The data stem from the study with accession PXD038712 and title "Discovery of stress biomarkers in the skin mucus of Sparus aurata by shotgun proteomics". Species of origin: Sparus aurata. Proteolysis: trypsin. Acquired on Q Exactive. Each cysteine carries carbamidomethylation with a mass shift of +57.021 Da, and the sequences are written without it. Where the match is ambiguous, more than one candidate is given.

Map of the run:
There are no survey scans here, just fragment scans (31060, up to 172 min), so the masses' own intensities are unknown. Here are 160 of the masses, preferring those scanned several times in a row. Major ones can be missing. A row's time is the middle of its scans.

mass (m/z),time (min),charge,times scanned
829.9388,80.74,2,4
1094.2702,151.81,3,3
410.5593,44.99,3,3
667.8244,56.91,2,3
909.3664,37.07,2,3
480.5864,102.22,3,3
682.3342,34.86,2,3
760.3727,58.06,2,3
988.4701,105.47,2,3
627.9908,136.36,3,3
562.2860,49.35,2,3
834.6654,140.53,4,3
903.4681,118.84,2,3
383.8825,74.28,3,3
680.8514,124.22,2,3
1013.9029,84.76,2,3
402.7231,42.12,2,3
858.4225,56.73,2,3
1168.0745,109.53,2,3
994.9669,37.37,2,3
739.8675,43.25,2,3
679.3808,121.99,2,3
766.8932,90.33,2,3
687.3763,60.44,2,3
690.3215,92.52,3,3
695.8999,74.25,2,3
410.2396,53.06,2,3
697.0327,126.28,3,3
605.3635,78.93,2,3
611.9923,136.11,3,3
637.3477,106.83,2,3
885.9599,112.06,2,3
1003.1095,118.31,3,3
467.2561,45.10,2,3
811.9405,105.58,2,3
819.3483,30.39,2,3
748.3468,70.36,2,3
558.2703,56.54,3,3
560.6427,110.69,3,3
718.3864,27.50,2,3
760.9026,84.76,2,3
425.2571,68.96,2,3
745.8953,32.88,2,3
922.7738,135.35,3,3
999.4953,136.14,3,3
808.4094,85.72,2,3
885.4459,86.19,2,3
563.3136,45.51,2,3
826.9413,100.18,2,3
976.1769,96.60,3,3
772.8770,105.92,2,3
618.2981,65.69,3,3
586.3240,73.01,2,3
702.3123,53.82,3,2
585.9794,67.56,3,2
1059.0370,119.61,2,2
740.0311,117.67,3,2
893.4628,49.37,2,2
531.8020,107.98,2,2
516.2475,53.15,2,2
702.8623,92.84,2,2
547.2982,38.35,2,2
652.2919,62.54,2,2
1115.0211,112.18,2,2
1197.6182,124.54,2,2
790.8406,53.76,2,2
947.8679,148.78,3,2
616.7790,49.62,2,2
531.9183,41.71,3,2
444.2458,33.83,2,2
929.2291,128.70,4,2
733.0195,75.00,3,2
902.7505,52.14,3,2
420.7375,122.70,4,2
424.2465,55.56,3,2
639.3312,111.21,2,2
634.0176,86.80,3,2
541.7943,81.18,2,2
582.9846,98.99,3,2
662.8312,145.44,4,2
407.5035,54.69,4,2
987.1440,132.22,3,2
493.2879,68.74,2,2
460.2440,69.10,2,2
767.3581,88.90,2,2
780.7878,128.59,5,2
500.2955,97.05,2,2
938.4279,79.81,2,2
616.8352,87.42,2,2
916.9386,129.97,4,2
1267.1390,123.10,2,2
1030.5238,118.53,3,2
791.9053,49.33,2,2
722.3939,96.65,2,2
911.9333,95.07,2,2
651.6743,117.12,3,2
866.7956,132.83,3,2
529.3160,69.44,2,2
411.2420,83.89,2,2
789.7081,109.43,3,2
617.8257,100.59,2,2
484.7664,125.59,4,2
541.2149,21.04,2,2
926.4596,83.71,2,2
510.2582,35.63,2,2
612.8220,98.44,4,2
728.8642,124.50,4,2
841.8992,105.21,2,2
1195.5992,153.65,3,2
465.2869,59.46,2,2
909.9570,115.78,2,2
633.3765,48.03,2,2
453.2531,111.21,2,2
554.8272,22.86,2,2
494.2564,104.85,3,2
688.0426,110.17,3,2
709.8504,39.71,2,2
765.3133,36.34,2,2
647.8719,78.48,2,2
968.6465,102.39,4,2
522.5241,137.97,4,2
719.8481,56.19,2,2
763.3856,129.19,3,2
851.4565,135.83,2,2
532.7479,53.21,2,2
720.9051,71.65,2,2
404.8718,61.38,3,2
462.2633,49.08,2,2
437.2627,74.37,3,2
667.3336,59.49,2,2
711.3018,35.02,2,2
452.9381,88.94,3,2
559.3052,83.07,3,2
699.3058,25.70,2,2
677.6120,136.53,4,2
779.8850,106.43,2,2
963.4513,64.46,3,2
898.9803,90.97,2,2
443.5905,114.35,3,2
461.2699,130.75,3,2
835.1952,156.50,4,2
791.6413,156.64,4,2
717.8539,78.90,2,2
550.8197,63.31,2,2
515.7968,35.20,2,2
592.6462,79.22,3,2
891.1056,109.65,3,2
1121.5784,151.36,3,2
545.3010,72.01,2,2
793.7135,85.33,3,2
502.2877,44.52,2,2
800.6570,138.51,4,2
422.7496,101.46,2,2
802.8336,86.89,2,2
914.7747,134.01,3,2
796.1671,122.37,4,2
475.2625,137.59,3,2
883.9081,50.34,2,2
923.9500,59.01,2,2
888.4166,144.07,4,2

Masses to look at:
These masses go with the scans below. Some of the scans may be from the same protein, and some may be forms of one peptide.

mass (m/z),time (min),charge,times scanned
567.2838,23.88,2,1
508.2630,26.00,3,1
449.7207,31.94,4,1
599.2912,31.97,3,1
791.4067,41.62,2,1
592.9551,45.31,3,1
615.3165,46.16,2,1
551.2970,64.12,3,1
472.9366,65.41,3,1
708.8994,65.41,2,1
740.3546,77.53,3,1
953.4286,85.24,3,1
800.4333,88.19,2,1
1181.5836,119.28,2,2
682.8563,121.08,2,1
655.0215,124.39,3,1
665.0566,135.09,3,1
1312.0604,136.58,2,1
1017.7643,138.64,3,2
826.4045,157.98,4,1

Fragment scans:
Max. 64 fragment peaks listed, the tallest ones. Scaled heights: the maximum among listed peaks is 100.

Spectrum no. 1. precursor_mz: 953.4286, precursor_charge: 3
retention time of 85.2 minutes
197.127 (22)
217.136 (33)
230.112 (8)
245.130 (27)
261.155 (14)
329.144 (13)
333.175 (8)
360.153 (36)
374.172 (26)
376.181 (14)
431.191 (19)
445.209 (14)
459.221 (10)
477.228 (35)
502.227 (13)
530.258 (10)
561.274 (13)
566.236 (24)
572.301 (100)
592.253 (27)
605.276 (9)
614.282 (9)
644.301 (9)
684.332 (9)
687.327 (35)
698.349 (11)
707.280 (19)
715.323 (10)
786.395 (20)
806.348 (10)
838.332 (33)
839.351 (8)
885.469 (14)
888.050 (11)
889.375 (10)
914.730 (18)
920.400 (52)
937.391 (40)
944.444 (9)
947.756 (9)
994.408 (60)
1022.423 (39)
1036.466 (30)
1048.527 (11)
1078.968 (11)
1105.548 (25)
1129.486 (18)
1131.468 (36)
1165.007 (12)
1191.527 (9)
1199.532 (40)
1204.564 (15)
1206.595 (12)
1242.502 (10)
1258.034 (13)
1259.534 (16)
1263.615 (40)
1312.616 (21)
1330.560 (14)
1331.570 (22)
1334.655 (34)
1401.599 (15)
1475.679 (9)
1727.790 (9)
Assignments: 333.175 (y3 +GEK), 477.228 (y5 +GS), 592.253 (y6 +D), 707.280 (y7 +D), 806.348 (y8 +V), 937.391 (y9 +M), 994.408 (y10 +G), 1131.468 (y11 +H), 566.236 (y11++), 1259.534 (y12 +Q), 1330.560 (y13 +A), 1401.599 (y14 +A), 889.375 (y18++), 1022.423 (y20++ +HE), 1078.968 (y21++ +L), 1129.486 (y22++ +T), 1165.007 (y23++ +A), 1258.034 (y25++ +DA), 1331.570 (y26++ +F), 888.050 (y26+++), 920.400 (y27+++ +P), 197.127 (b2 +VP), 459.221 (b4 +FD), 530.258 (b5 +A), 1727.790 (b17), 1191.527 (b23++), 230.112 (y5-H2O++), 1242.502 (y12-NH3), 684.332 (b7-H2O), 947.756 (precursor-NH3+++), 360.153 (internal PFD), 431.191 (internal PFDA), 502.227 (internal PFDAA)
Top hit: VPFDAATLHESSAMAAQHGMVDDGSGEK
Certainty: 0.99
Close rivals: n/a
Source protein: Gelsolin (GSN, A0A671YZN2)

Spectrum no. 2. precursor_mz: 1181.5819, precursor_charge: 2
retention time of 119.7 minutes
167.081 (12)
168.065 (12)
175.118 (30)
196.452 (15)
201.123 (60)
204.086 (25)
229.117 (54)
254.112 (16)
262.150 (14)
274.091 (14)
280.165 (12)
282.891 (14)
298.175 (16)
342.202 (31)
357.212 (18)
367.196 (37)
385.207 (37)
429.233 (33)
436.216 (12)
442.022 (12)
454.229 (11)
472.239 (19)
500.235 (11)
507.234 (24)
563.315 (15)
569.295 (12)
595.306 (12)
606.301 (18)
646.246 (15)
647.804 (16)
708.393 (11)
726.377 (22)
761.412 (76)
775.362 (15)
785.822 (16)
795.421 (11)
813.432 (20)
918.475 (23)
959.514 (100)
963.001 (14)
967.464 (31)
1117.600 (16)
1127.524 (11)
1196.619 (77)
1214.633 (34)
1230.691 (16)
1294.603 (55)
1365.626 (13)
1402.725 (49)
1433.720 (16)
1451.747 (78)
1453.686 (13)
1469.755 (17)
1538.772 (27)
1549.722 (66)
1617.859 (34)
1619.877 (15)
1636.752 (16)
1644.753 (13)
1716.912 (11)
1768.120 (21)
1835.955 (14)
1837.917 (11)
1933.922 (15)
Assignments: 175.118 (y1 +R), 262.150 (y2 +S), 507.234 (y5 +GGM), 606.301 (y6 +V), 1117.600 (y11), 1230.691 (y12 +I), 1402.725 (y14 +GD), 1617.859 (y16 +SK), 1716.912 (y17 +V), 646.246 (b6), 1837.917 (b18-H2O)
Top hit: AMQDAEVSKGDIGEVLLVGGMSR
Certainty: 0.90
Close rivals: n/a
Source protein: Stress-70 protein, mitochondrial (HSPA9, A0A671VRA1)

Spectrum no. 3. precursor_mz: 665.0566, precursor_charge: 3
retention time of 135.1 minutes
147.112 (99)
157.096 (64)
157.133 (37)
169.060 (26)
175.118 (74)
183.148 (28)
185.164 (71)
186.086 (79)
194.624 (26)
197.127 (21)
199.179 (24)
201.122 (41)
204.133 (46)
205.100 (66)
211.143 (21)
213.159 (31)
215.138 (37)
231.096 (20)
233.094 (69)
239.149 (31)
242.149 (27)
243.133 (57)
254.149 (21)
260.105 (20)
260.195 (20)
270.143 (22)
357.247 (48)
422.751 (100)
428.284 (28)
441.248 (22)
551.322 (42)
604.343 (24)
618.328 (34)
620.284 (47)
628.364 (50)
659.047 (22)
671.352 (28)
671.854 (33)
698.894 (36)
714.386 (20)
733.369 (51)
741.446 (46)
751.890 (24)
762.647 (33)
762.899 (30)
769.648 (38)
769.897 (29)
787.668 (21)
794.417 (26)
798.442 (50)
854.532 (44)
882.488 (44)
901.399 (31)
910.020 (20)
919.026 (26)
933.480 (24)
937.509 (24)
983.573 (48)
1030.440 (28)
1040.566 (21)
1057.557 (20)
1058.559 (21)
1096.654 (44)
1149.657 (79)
Assignments: 175.118 (y1 +R), 194.624 (y3++ +GR), 618.328 (y5 +TE), 422.751 (y7++ +LL), 698.894 (y12++), 551.322 (y14+++ +VR), 213.159 (b2 +LV), 1149.657 (b10), 910.020 (b16++), 714.386 (y6-NH3), 882.488 (y15-NH3++), 185.164 (a2), 659.047 (precursor-H2O+++)
Top hit: LVEVRPLINDLLTEGRR
Certainty: 0.90
Close rivals: n/a
Source protein: Karyopherin (importin) beta 1 (KPNB1, A0A671W3J0)

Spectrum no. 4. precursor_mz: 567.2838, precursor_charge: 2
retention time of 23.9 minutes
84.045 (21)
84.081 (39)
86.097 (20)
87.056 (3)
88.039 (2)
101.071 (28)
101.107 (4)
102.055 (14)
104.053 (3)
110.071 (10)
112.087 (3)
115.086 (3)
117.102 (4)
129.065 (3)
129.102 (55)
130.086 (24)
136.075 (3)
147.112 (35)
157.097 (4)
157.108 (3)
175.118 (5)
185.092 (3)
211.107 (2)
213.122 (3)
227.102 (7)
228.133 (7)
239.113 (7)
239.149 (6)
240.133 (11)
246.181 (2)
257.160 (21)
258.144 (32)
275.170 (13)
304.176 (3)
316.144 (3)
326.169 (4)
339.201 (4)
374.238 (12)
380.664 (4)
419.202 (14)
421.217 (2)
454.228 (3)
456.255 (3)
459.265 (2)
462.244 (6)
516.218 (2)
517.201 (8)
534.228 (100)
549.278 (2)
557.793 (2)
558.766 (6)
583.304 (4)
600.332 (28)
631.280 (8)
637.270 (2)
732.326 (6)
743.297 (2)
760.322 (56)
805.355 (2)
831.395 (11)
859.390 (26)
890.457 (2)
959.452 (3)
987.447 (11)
Assignments: 147.112 (y1 +K), 275.170 (y2 +Q), 374.238 (y3 +V), 600.332 (y5 +PE), 304.176 (b2 +RF), 419.202 (b3 +D), 534.228 (b4 +D), 631.280 (b5 +P), 316.144 (b5++), 760.322 (b6 +E), 380.664 (b6++), 859.390 (b7 +V), 987.447 (b8 +Q), 129.102 (y1-H2O), 130.086 (y1-NH3), 257.160 (y2-H2O), 258.144 (y2-NH3), 583.304 (y5-NH3), 516.218 (b4-H2O), 517.201 (b4-NH3), 743.297 (b6-NH3), 732.326 (a6), 831.395 (a7), 959.452 (a8), 558.766 (precursor-NH3++), 227.102 (internal PE), 228.133 (internal VQ), 326.169 (internal PEV), 454.228 (internal PEVQ), 84.045 (imm. E-H2O), 84.081 (imm. K-NH3), 88.039 (imm. D), 101.071 (imm. Q), 101.107 (imm. K), 102.055 (imm. E), 112.087 (imm. R-NH3)
Top hit: RFDDPEVQK
Certainty: 0.99
Close rivals: n/a
Source protein: Stress-70 protein, mitochondrial (HSPA9, A0A671VRA1)

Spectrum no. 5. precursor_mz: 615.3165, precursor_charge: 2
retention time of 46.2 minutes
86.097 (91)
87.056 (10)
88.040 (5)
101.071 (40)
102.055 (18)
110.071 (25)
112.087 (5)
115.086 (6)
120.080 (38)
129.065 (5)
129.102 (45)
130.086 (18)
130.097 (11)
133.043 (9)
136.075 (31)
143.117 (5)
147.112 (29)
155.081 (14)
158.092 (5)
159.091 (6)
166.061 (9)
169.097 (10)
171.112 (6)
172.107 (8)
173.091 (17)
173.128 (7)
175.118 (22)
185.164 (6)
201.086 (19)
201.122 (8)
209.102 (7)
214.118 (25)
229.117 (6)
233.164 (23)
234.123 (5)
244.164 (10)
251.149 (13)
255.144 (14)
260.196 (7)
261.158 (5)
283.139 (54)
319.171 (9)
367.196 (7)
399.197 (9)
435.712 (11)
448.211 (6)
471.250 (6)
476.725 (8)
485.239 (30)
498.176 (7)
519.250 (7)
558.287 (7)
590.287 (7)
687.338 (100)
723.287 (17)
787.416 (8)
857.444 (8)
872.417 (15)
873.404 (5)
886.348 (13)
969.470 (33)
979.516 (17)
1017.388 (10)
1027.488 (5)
Assignments: 175.118 (y1 +R), 319.171 (y3 +SG), 448.211 (y4 +E), 519.250 (y5 +A), 590.287 (y6 +A), 687.338 (y7 +P), 872.417 (y9 +GQ), 969.470 (y10 +P), 485.239 (y10++), 261.158 (b2 +LF), 158.092 (y1-NH3), 399.197 (y8-H2O++), 476.725 (y10-NH3++), 233.164 (a2), 283.139 (internal PGQ), 86.097 (imm. L/I), 101.071 (imm. Q), 102.055 (imm. E), 112.087 (imm. R-NH3), 120.080 (imm. F)
Top hit: LFPGQPAAESGR
Certainty: 0.99
Close rivals: n/a
Source protein: Protein tyrosine phosphatase non-receptor type 13 (PTPN13, A0A671VDI0)

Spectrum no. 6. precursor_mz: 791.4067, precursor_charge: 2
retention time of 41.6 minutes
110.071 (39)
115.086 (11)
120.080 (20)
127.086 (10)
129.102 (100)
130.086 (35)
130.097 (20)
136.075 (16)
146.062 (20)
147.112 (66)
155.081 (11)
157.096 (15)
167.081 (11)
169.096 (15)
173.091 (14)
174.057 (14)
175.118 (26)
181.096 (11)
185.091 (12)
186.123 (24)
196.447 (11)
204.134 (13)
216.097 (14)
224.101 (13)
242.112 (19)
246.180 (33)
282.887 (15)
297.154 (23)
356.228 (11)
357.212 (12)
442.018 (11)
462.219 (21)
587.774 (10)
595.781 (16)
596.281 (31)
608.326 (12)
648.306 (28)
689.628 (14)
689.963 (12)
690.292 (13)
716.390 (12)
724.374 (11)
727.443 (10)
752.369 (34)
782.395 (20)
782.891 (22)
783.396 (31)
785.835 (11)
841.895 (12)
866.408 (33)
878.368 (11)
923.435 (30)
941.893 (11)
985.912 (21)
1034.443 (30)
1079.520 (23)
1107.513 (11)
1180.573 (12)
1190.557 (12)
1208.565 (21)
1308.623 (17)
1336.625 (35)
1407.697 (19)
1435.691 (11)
Assignments: 147.112 (y1 +K), 246.180 (y2 +V), 716.390 (y7), 596.281 (b4), 752.369 (b6 +GV), 866.408 (b7 +N), 923.435 (b8 +G), 462.219 (b8++), 1107.513 (b10 +PS), 1208.565 (b11 +T), 1336.625 (b12 +Q), 1435.691 (b13 +V), 129.102 (y1-H2O), 130.086 (y1-NH3), 356.228 (y3-H2O), 357.212 (y3-NH3), 1407.697 (y13-H2O), 1190.557 (b11-H2O), 595.781 (b11-H2O++), 724.374 (a6), 1079.520 (a10), 1180.573 (a11), 1308.623 (a12), 782.395 (precursor-H2O++), 782.891 (precursor-NH3++), 224.101 (internal GPS-H2O), 242.112 (internal GPS), 120.080 (imm. F), 136.075 (imm. Y), 783.396 (precursor-NH3++ iso1)
Top hit: RFYEGVNGPSTQVK
Certainty: 0.99
Close rivals: n/a
Source protein: Eukaryotic translation elongation factor 1 delta a (guanine nucleotide exchange protein) (eef1da, A0A671VK19)

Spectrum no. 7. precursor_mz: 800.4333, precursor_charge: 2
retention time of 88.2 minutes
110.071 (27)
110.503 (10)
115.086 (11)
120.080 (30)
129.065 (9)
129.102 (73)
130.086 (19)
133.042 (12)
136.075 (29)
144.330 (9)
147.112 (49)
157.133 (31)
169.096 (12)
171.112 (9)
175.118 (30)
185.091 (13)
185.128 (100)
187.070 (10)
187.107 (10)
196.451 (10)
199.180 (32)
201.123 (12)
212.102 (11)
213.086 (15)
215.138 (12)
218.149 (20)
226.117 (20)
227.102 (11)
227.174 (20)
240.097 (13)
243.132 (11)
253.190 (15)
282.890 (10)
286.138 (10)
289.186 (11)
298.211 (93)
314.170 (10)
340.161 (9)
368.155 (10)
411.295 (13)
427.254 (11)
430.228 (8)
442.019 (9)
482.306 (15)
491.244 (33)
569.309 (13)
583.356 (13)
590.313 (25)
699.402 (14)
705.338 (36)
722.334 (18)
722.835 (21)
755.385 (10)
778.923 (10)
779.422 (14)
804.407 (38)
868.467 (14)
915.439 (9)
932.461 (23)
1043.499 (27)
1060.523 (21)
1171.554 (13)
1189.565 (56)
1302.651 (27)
Assignments: 147.112 (y1 +K), 218.149 (y2 +A), 289.186 (y3 +A), 491.244 (y5 +SD), 590.313 (y6 +V), 705.338 (y7 +D), 804.407 (y8 +V), 932.461 (y9 +Q), 1060.523 (y10 +Q), 1189.565 (y11 +E), 1302.651 (y12 +I), 185.128 (b2 +AL), 298.211 (b3 +L), 411.295 (b4 +I), 129.102 (y1-H2O), 130.086 (y1-NH3), 201.123 (y2-NH3), 915.439 (y9-NH3), 1043.499 (y10-NH3), 1171.554 (y11-H2O), 779.422 (b7-NH3), 157.133 (a2), 169.096 (internal VS-H2O), 187.070 (internal DA), 187.107 (internal VS), 199.180 (internal LL-CO), 215.138 (internal IE-CO), 227.174 (internal LL), 243.132 (internal IE), 314.170 (internal VDV)
Top hit: ALLIEQQVDVSDAAK
Certainty: 0.99
Close rivals: n/a
Source protein: Ran GTPase-activating protein 1 (RANGAP1, A0A671W4I6)

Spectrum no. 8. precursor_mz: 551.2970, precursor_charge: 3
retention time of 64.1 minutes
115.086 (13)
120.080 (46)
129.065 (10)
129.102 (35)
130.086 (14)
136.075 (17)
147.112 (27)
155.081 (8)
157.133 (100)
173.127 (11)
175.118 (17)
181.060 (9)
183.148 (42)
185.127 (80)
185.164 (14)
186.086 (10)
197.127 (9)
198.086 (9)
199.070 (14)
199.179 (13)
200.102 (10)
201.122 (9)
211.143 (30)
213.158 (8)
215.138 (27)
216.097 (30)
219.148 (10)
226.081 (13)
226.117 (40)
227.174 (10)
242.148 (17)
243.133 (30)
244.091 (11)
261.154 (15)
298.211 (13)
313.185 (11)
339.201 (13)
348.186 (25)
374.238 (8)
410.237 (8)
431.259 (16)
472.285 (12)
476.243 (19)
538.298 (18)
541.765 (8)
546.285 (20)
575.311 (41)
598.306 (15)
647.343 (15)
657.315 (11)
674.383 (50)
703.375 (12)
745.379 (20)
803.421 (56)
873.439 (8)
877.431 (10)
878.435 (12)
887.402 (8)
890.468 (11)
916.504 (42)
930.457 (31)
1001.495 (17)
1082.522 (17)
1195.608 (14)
Assignments: 147.112 (y1 +K), 374.238 (y4 +GGI), 431.259 (y5 +G), 546.285 (y6 +D), 745.379 (y8 +AQ), 873.439 (y10 +GA), 930.457 (y11 +G), 1001.495 (y12 +A), 185.127 (b2 +AL), 242.148 (b3 +G), 313.185 (b4 +A), 410.237 (b5 +P), 538.298 (b6 +Q), 129.102 (y1-H2O), 130.086 (y1-NH3), 657.315 (y7-NH3), 890.468 (b11-NH3), 157.133 (a2), 186.086 (internal AGG), 200.102 (internal GAA), 226.117 (internal GAP), 339.201 (internal PQI)
Top hit: ALGAPQIAGGAAQDGGGIK
Certainty: 0.99
Close rivals: n/a
Source protein: RNA helicase (LOC115578451, A0A671Z2Y9)
Looks chimeric with: ALLEVVQSGGK, 2+, precursor 550.82. Ions: 261.154 (y3), 298.211 (b3), 348.186 (y4), 476.243 (y5), 575.311 (y6), 674.383 (y7), 803.421 (y8), 916.504 (y9)

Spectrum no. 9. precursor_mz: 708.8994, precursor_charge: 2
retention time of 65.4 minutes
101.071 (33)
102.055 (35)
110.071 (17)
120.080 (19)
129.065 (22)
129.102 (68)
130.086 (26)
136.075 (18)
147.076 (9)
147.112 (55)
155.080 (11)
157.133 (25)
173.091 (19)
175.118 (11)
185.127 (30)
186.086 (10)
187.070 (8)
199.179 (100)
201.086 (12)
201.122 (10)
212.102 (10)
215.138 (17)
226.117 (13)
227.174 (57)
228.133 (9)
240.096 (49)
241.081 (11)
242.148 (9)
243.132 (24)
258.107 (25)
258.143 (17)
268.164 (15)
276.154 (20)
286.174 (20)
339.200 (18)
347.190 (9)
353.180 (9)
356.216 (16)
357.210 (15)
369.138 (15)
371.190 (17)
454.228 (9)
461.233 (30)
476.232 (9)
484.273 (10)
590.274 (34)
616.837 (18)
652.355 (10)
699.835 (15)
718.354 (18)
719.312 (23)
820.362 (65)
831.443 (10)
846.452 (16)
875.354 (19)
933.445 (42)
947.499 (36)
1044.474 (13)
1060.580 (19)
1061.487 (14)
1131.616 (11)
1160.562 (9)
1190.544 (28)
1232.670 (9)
Assignments: 147.112 (y1 +K), 276.154 (y2 +E), 347.190 (y3 +A), 476.232 (y4 +E), 718.354 (y6 +LE), 846.452 (y7 +K), 947.499 (y8 +T), 1060.580 (y9 +L), 1131.616 (y10 +A), 1232.670 (y11 +T), 616.837 (y11++), 652.355 (y12++ +A), 185.127 (b2 +LA), 286.174 (b3 +T), 357.210 (b4 +A), 129.102 (y1-H2O), 130.086 (y1-NH3), 258.143 (y2-H2O), 268.164 (b3-H2O), 339.200 (b4-H2O), 157.133 (a2), 102.055 (imm. E)
Top hit: LATALTKLEEAEK
Certainty: 0.99
Close rivals: n/a
Source protein: Tropomyosin 1 (TPM1, A0A671XSG1)
Looks chimeric with: LLEQLTEEGQEK, 2+, precursor 708.86. Ions: 227.174 (b2), 356.216 (b3), 461.233 (y4), 484.273 (b4), 590.274 (y5), 719.312 (y6), 820.362 (y7), 933.445 (y8), 1190.544 (y10)

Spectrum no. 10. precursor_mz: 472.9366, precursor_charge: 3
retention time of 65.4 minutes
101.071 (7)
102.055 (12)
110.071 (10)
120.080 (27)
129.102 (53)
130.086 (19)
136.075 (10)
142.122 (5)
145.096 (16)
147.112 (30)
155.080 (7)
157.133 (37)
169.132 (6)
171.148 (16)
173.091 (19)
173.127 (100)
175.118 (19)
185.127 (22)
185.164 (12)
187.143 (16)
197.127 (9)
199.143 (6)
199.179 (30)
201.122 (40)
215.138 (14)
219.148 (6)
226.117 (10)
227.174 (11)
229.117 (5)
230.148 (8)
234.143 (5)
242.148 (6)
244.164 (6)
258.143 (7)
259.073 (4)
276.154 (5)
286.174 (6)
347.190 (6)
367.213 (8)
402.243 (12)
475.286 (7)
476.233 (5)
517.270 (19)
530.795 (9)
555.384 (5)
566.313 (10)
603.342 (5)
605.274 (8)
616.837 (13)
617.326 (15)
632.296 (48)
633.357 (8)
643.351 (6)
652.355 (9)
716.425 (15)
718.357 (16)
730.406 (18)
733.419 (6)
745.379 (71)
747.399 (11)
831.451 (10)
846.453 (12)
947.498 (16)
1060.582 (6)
The same neutral mass as scan 9, in a different charge state and at about the same time. The peaks in common include scan 9's y3, y4, y6, y7, y8, y9, y11++ and y12++.
Assignments: 147.112 (y1 +K), 276.154 (y2 +E), 347.190 (y3 +A), 476.233 (y4 +E), 605.274 (y5 +E), 718.357 (y6 +L), 846.453 (y7 +K), 947.498 (y8 +T), 1060.582 (y9 +L), 530.795 (y9++), 566.313 (y10++ +A), 616.837 (y11++ +T), 652.355 (y12++ +A), 185.127 (b2 +LA), 286.174 (b3 +T), 129.102 (y1-H2O), 130.086 (y1-NH3), 258.143 (y2-H2O), 643.351 (y12-H2O++), 157.133 (a2), 102.055 (imm. E)
Top hit: LATALTKLEEAEK
Certainty: 0.99
Close rivals: n/a
Source protein: Tropomyosin 1 (TPM1, A0A671XSG1)
Looks chimeric with: SLLDDNLR, 2+, precursor 473.25. Ions: 175.118 (y1), 201.122 (b2), 402.243 (y3), 517.270 (y4), 632.296 (y5), 745.379 (y6)

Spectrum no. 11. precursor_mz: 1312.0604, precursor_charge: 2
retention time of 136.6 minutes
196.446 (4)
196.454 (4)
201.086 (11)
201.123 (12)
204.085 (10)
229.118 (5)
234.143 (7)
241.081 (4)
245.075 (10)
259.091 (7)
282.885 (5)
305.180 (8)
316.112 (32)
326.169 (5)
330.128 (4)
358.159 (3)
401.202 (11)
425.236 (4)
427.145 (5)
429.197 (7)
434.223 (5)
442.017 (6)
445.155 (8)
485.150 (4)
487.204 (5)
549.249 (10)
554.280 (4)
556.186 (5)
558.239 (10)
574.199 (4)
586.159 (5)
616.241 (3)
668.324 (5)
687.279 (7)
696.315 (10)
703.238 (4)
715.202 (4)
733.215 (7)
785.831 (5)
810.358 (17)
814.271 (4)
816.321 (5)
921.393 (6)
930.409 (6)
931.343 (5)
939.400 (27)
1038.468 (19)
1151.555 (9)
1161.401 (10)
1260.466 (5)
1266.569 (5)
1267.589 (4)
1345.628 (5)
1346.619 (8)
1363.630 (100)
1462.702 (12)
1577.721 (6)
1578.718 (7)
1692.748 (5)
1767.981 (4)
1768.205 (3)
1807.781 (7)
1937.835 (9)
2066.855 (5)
Assignments: 234.143 (y2 +SK), 305.180 (y3 +A), 434.223 (y4 +E), 549.249 (y5 +D), 696.315 (y6 +F), 810.358 (y7 +N), 939.400 (y8 +E), 1038.468 (y9 +V), 1151.555 (y10 +L), 1266.569 (y11 +D), 1363.630 (y12 +P), 1462.702 (y13 +V), 1577.721 (y14 +D), 1692.748 (y15 +D), 1807.781 (y16 +D), 201.086 (b2 +AE), 316.112 (b3 +D), 429.197 (b4 +I), 558.239 (b5 +E), 687.279 (b6 +E), 816.321 (b7 +E), 931.343 (b8 +D), 1161.401 (b10 +DD), 1260.466 (b11 +V), 921.393 (y8-H2O), 1345.628 (y12-H2O), 401.202 (a4), 201.123 (internal DI-CO), 229.118 (internal DI), 241.081 (internal EE-H2O), 245.075 (internal ED), 259.091 (internal EE), 326.169 (internal PDL), 330.128 (internal DDV), 358.159 (internal EDI), 425.236 (internal VPDL), 445.155 (internal DDDV), 487.204 (internal EDIE), 554.280 (internal PDLVE), 668.324 (internal PDLVEN), 1578.718 (y14 iso1)
Top hit: AEDIEEEDDDVPDLVENFDEASK
Certainty: 0.99
Close rivals: n/a
Source protein: a variant or close relative of Transcription factor BTF3 (LOC115571890, A0A671VFF9)

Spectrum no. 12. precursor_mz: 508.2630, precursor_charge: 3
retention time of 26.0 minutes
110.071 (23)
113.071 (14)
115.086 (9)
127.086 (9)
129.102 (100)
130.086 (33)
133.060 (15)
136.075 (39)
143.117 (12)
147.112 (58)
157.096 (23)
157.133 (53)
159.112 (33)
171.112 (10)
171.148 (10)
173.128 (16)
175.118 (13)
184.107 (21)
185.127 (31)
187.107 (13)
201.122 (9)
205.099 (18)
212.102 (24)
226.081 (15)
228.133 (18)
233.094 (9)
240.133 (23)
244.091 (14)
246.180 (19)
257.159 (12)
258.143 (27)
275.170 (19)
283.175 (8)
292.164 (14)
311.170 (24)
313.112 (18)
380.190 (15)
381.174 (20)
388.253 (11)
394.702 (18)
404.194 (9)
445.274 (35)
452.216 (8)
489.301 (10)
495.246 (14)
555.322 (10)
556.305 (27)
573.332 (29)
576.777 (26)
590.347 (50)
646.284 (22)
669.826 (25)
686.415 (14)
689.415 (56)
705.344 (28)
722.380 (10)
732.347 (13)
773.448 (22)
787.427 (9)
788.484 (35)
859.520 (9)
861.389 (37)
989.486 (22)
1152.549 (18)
Assignments: 147.112 (y1 +K), 246.180 (y2 +V), 732.347 (y6), 861.389 (y7 +E), 989.486 (y8 +K), 495.246 (y8++), 1152.549 (y9 +Y), 576.777 (y9++), 669.826 (y11++ +SV), 705.344 (y12++ +A), 185.127 (b2 +IA), 129.102 (y1-H2O), 130.086 (y1-NH3), 157.133 (a2), 240.133 (internal ASV-H2O), 258.143 (internal ASV), 136.075 (imm. Y)
Top hit: IASVYKEENNEVK
Certainty: 0.99
Close rivals: n/a
Source protein: Ran GTPase-activating protein 1 (RANGAP1, A0A671W4I6)

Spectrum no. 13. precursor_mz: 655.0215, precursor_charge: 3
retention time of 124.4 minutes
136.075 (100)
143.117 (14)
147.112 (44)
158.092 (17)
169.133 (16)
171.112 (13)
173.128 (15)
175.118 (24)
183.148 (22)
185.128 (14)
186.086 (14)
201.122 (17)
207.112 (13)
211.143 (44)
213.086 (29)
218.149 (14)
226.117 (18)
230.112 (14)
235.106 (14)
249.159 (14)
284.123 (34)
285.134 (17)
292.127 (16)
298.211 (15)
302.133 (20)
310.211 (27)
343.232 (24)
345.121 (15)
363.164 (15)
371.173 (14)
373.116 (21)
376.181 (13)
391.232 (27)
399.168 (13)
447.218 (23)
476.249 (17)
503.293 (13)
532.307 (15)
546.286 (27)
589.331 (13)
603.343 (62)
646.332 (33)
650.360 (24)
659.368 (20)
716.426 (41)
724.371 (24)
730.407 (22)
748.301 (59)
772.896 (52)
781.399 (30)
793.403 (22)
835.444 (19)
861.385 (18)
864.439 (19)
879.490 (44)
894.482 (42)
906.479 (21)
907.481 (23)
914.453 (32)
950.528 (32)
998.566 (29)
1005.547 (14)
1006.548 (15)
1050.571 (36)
Assignments: 147.112 (y1 +K), 218.149 (y2 +A), 532.307 (y5 +NSI), 603.343 (y6 +A), 716.426 (y7 +I), 879.490 (y8 +Y), 950.528 (y9 +A), 914.453 (b9), 201.122 (y2-NH3), 730.407 (y15-NH3++), 226.117 (b2-H2O), 235.106 (b4-H2O++), 136.075 (imm. Y)
Top hit: DKDQTVGLGVAYIANSIAK
Certainty: 0.90
Close rivals: n/a
Source protein: Gelsolin (GSN, A0A671YZN2)

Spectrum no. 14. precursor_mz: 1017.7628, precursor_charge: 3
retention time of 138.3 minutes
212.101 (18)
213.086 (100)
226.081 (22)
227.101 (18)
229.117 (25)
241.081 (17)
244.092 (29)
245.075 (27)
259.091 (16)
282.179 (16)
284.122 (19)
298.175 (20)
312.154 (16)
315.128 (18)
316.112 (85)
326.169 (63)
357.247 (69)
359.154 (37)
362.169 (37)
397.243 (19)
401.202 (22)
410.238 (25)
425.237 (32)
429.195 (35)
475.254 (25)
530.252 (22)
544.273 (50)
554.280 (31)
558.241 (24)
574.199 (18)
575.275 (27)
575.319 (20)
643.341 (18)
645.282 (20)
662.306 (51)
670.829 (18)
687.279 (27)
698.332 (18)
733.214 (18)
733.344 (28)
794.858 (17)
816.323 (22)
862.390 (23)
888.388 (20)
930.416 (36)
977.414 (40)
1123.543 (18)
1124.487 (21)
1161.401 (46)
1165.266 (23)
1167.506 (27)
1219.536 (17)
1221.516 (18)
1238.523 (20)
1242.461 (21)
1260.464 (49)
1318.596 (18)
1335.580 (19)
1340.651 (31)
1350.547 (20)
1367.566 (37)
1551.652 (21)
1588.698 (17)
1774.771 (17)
Compared with scan 11, this peptide measures about 428.16 Da heavier. Recurring here: scan 11's b3, b4, b5, b6, b7, b10 and b11. Shifted by that mass: that scan's y2 to 662.306 (y6 here), y3 to 733.344 (y7 here), y4 to 862.390 (y8 here), y5 to 977.414 (y9 here), y6 to 1124.487 (y10 here).
Assignments: 575.275 (y5), 662.306 (y6 +S), 733.344 (y7 +A), 862.390 (y8 +E), 977.414 (y9 +D), 1124.487 (y10 +F), 1238.523 (y11 +N), 1367.566 (y12 +E), 316.112 (b3 +AED), 429.195 (b4 +I), 558.241 (b5 +E), 687.279 (b6 +E), 816.323 (b7 +E), 1161.401 (b10 +DDD), 1260.464 (b11 +V), 315.128 (y3-H2O), 645.282 (y6-NH3), 1350.547 (y12-NH3), 1774.771 (y16-NH3), 1242.461 (b11-H2O), 401.202 (a4), 312.154 (internal DVP), 326.169 (internal PDL), 425.237 (internal VPDL), 554.280 (internal PDLVE)
Top hit: AEDIEEEDDDVPDLVENFDEASKNEAN
Certainty: 0.98
Close rivals: n/a
Source protein: a variant or close relative of Transcription factor BTF3 (LOC115571890, A0A671VFF9)

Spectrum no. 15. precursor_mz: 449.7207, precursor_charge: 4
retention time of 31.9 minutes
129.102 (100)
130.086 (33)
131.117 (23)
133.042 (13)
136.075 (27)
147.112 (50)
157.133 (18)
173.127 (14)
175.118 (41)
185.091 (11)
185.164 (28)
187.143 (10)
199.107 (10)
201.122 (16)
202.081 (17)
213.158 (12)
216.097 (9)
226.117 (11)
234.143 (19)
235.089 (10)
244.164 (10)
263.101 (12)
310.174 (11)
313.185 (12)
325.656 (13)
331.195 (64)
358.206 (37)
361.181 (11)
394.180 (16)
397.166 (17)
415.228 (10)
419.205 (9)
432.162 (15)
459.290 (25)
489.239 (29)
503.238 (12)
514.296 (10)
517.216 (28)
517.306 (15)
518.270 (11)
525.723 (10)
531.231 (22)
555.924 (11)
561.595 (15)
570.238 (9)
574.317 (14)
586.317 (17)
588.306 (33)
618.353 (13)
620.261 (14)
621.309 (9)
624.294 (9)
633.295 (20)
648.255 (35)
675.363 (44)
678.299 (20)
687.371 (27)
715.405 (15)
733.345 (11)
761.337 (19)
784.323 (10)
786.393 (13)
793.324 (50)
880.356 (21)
Assignments: 147.112 (y1 +K), 234.143 (y2 +S), 331.195 (y3 +P), 459.290 (y4 +K), 574.317 (y5 +D), 675.363 (y6 +T), 503.238 (y9++ +DSQ), 561.595 (y14+++), 129.102 (y1-H2O), 130.086 (y1-NH3), 313.185 (y3-H2O), 786.393 (y7-NH3), 432.162 (internal CDR), 518.270 (internal DRVF), 531.231 (internal CDRV), 133.042 (imm. C(cam))
Top hit: LCDRVFDSQTDKPSK
Certainty: 0.99
Close rivals: n/a
Source protein: Actin-related protein 2/3 complex subunit 3 (ARPC3, A0A671XAU3)

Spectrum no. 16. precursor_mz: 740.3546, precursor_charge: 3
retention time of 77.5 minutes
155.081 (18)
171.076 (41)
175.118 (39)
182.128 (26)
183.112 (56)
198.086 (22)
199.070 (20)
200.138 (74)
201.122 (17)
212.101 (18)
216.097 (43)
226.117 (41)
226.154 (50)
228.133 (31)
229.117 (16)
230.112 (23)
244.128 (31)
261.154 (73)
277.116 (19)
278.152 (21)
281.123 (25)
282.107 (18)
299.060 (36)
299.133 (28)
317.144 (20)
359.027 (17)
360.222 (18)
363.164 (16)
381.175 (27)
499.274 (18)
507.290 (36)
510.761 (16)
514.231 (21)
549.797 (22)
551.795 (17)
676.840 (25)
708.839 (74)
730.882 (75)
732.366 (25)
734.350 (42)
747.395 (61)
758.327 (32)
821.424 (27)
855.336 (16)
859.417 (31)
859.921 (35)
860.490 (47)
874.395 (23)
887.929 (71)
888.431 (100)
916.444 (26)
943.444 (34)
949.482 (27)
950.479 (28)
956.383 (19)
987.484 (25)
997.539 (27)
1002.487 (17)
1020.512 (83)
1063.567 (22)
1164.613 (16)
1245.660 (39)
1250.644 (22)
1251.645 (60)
Assignments: 261.154 (y2 +NK), 360.222 (y3 +V), 507.290 (y4 +F), 1020.512 (y9), 510.761 (y9++), 1245.660 (y11 +PK), 730.882 (y13++ +NT), 859.417 (y15++ +PC), 887.929 (y16++ +G), 1002.487 (y18++ +TQ), 216.097 (b2 +QS), 317.144 (b3 +T), 244.128 (y2-NH3), 943.444 (y17-NH3++), 198.086 (b2-H2O), 199.070 (b2-NH3), 299.133 (b3-H2O), 855.336 (b8-H2O), 956.383 (b9-H2O), 734.350 (precursor-H2O+++), 514.231 (internal PGMLD), 859.921 (y15++ iso1), 888.431 (y16++ iso1)
Top hit: QSTQGPCNTPKPGMLDFVNK
Certainty: 0.98
Close rivals: n/a
Source protein: Enoyl-CoA delta isomerase 2 (ECI2, A0A671YF58)

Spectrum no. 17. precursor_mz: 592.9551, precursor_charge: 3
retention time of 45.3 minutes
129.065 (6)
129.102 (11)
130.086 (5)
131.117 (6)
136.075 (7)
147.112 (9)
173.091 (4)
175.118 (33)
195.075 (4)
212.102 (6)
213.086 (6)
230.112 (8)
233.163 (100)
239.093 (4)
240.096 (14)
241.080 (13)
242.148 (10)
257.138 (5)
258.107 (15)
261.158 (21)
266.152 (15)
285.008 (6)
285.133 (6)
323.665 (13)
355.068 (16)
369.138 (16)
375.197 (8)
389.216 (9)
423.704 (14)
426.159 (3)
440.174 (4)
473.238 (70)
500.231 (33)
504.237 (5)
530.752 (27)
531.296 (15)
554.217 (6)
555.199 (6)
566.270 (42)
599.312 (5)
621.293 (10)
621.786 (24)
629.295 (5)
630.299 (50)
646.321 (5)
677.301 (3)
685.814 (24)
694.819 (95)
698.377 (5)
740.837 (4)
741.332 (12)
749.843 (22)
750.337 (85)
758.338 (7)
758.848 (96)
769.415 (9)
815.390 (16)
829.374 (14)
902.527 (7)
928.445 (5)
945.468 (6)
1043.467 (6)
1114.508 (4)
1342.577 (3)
Assignments: 175.118 (y1 +R), 375.197 (y3 +AE), 531.296 (y4 +R), 266.152 (y4++), 323.665 (y5++ +D), 423.704 (y7++ +AE), 945.468 (y8 +V), 473.238 (y8++), 530.752 (y9++ +D), 566.270 (y10++ +A), 630.299 (y11++ +Q), 694.819 (y12++ +E), 758.848 (y13++ +Q), 815.390 (y14++ +L), 261.158 (b2 +FL), 389.216 (b3 +Q), 646.321 (b5 +EQ), 758.338 (y6-NH3), 829.374 (y7-NH3), 928.445 (y8-NH3), 1043.467 (y9-NH3), 621.293 (y11-H2O++), 621.786 (y11-NH3++), 685.814 (y12-H2O++), 749.843 (y13-H2O++), 750.337 (y13-NH3++), 629.295 (b5-NH3), 1114.508 (b10-NH3), 233.163 (a2), 230.112 (internal QE-CO), 240.096 (internal QE-H2O), 242.148 (internal LQ), 258.107 (internal QE)
Top hit: FLQEQADVAEDRAER
Certainty: 0.99
Close rivals: n/a
Source protein: Tropomyosin 1 (TPM1, A0A671XSG1)

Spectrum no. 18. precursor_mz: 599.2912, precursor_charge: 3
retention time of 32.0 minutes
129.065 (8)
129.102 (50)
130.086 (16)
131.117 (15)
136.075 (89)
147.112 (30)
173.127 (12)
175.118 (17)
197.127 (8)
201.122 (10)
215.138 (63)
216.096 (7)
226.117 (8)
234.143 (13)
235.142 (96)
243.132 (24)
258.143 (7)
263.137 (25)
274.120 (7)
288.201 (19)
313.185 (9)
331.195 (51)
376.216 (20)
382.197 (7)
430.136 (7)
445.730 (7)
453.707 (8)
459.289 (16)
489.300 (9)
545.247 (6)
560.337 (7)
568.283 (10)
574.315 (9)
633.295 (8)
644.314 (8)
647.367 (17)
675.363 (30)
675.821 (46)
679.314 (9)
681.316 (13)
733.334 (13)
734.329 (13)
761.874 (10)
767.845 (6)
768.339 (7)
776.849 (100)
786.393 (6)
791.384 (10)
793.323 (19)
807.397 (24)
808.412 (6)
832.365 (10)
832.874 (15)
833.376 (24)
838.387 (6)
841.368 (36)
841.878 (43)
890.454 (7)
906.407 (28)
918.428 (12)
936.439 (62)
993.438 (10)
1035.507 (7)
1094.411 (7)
Same neutral mass as scan 15, at another charge and at about the same time. Recurring here: that scan's y1, y2, y3, y4, y5 and y6.
Assignments: 147.112 (y1 +K), 234.143 (y2 +S), 331.195 (y3 +P), 459.289 (y4 +K), 574.315 (y5 +D), 675.363 (y6 +T), 890.454 (y8 +SQ), 445.730 (y8++), 761.874 (y13++), 274.120 (b2 +LC), 545.247 (b4 +DR), 644.314 (b5 +V), 791.384 (b6 +F), 906.407 (b7 +D), 453.707 (b7++), 993.438 (b8 +S), 733.334 (b12++), 129.102 (y1-H2O), 130.086 (y1-NH3), 313.185 (y3-H2O), 786.393 (y7-NH3), 833.376 (y14-NH3++)
Top hit: LCDRVFDSQTDKPSK
Certainty: 0.99
Close rivals: n/a
Source protein: Actin-related protein 2/3 complex subunit 3 (ARPC3, A0A671XAU3)
Looks chimeric with: YVECSALTQK, 2+, precursor 599.79. Ions: 263.137 (b2), 376.216 (y3), 489.300 (y4), 560.337 (y5), 647.367 (y6), 807.397 (y7), 936.439 (y8), 1035.507 (y9)

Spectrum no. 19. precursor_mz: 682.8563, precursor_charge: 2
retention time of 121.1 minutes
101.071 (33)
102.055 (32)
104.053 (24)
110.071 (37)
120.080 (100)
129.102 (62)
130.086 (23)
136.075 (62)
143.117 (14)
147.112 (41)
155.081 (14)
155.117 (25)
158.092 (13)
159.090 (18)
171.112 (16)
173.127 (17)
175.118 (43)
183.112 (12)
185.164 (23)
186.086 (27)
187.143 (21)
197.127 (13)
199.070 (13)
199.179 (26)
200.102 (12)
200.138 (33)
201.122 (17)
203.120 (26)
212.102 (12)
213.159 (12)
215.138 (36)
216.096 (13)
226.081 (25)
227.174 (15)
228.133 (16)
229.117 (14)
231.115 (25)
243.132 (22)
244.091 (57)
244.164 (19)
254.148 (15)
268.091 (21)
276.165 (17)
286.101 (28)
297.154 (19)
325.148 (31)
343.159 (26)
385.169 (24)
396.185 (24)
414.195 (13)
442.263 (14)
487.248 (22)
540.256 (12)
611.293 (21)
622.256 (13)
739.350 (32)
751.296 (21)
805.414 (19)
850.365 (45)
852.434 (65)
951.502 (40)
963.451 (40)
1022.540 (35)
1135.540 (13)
Assignments: 175.118 (y1 +R), 540.256 (y4 +FMS), 611.293 (y5 +A), 739.350 (y6 +Q), 852.434 (y7 +L), 951.502 (y8 +V), 1022.540 (y9 +A), 244.091 (b2 +EN), 343.159 (b3 +V), 414.195 (b4 +A), 158.092 (y1-NH3), 226.081 (b2-H2O), 325.148 (b3-H2O), 396.185 (b4-H2O), 102.055 (a1), 216.096 (a2), 101.071 (imm. Q), 104.053 (imm. M), 120.080 (imm. F)
Top hit: ENVAVLQAFMSR
Certainty: 0.99
Close rivals: n/a
Source protein: Ran GTPase-activating protein 1 (RANGAP1, A0A671W4I6)
Looks chimeric with: DTSVIVEMDNSR, 2+, precursor 683.32. Ions: 622.256 (y5), 751.296 (y6), 850.365 (y7), 963.451 (y8)

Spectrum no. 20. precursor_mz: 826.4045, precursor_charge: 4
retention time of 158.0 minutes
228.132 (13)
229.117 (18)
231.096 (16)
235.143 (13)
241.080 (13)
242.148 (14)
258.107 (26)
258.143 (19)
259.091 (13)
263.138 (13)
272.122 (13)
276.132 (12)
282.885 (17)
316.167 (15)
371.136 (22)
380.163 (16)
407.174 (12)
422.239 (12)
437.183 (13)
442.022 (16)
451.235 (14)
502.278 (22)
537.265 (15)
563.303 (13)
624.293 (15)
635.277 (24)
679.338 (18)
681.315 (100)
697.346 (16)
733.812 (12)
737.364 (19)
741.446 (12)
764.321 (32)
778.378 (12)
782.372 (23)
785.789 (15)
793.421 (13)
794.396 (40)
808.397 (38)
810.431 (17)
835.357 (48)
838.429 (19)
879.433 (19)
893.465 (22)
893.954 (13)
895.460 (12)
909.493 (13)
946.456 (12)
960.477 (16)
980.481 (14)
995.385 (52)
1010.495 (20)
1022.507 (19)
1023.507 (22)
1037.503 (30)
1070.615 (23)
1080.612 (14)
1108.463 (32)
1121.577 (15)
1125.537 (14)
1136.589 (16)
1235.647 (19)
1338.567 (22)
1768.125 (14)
Assignments: 422.239 (y3 +FQK), 537.265 (y4 +D), 624.293 (y5 +S), 681.315 (y6 +G), 794.396 (y7 +L), 893.465 (y8 +V), 1022.507 (y9 +E), 1121.577 (y10 +V), 407.174 (b3 +MFQ), 258.143 (y2-NH3), 316.167 (internal ALM), 1023.507 (y9 iso1)
Top hit: MFQSTAGSGGVQEDALMAVSTLVEVLGSDFQK
Certainty: 0.90
Close rivals: n/a
Source protein: Karyopherin (importin) beta 1 (KPNB1, A0A671W3J0)

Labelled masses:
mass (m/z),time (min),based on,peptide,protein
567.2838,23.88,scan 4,RFDDPEVQK,HSPA9
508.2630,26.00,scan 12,IASVYKEENNEVK,RANGAP1
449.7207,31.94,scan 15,LCDRVFDSQTDKPSK,ARPC3
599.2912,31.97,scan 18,LCDRVFDSQTDKPSK,ARPC3
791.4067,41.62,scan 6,RFYEGVNGPSTQVK,eef1da
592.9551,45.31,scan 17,FLQEQADVAEDRAER,TPM1
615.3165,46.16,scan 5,LFPGQPAAESGR,PTPN13
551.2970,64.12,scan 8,ALGAPQIAGGAAQDGGGIK,RNA helicase (A0A671Z2Y9)
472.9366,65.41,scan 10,LATALTKLEEAEK,TPM1
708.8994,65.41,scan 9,LATALTKLEEAEK,TPM1
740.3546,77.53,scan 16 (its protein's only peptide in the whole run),QSTQGPCNTPKPGMLDFVNK,ECI2 (rests on one peptide)
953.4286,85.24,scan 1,VPFDAATLHESSAMAAQHGMVDDGSGEK,GSN
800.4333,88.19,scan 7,ALLIEQQVDVSDAAK,RANGAP1
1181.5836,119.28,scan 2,AMQDAEVSKGDIGEVLLVGGMSR,HSPA9
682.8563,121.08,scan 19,ENVAVLQAFMSR,RANGAP1
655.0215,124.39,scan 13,DKDQTVGLGVAYIANSIAK,GSN
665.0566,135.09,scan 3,LVEVRPLINDLLTEGRR,KPNB1
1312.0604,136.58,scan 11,AEDIEEEDDDVPDLVENFDEASK,a variant or close relative of Transcription factor BTF3 (A0A671VFF9)
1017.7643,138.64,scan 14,AEDIEEEDDDVPDLVENFDEASKNEAN,a variant or close relative of Transcription factor BTF3 (A0A671VFF9)
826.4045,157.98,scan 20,MFQSTAGSGGVQEDALMAVSTLVEVLGSDFQK,KPNB1

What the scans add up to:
- Scans 1 and 13: 2 peptides of Gelsolin (GSN, A0A671YZN2). These scans cover residues 387-405 and 409-436 of its 770 residues.
- Scans 2 and 4: 2 peptides of Stress-70 protein, mitochondrial (HSPA9, A0A671VRA1). These scans cover residues 124-132 and 366-388 of its 681 residues.
- Scans 3 and 20: 2 peptides of Karyopherin (importin) beta 1 (KPNB1, A0A671W3J0). These scans cover residues 614-645 and 836-852 of its 876 residues.
- Scans 7, 12 and 19: 3 peptides of Ran GTPase-activating protein 1 (RANGAP1, A0A671W4I6). These scans cover residues 436-450, 458-470 and 537-548 of its 548 residues.
- Scans 9, 10 and 17: 2 peptides of Tropomyosin 1 (TPM1, A0A671XSG1). These scans cover residues 16-30 and 70-82 of its 248 residues.
- Scans 11 and 14: 2 peptides of Transcription factor BTF3 (LOC115571890, A0A671VFF9) or of its close relatives.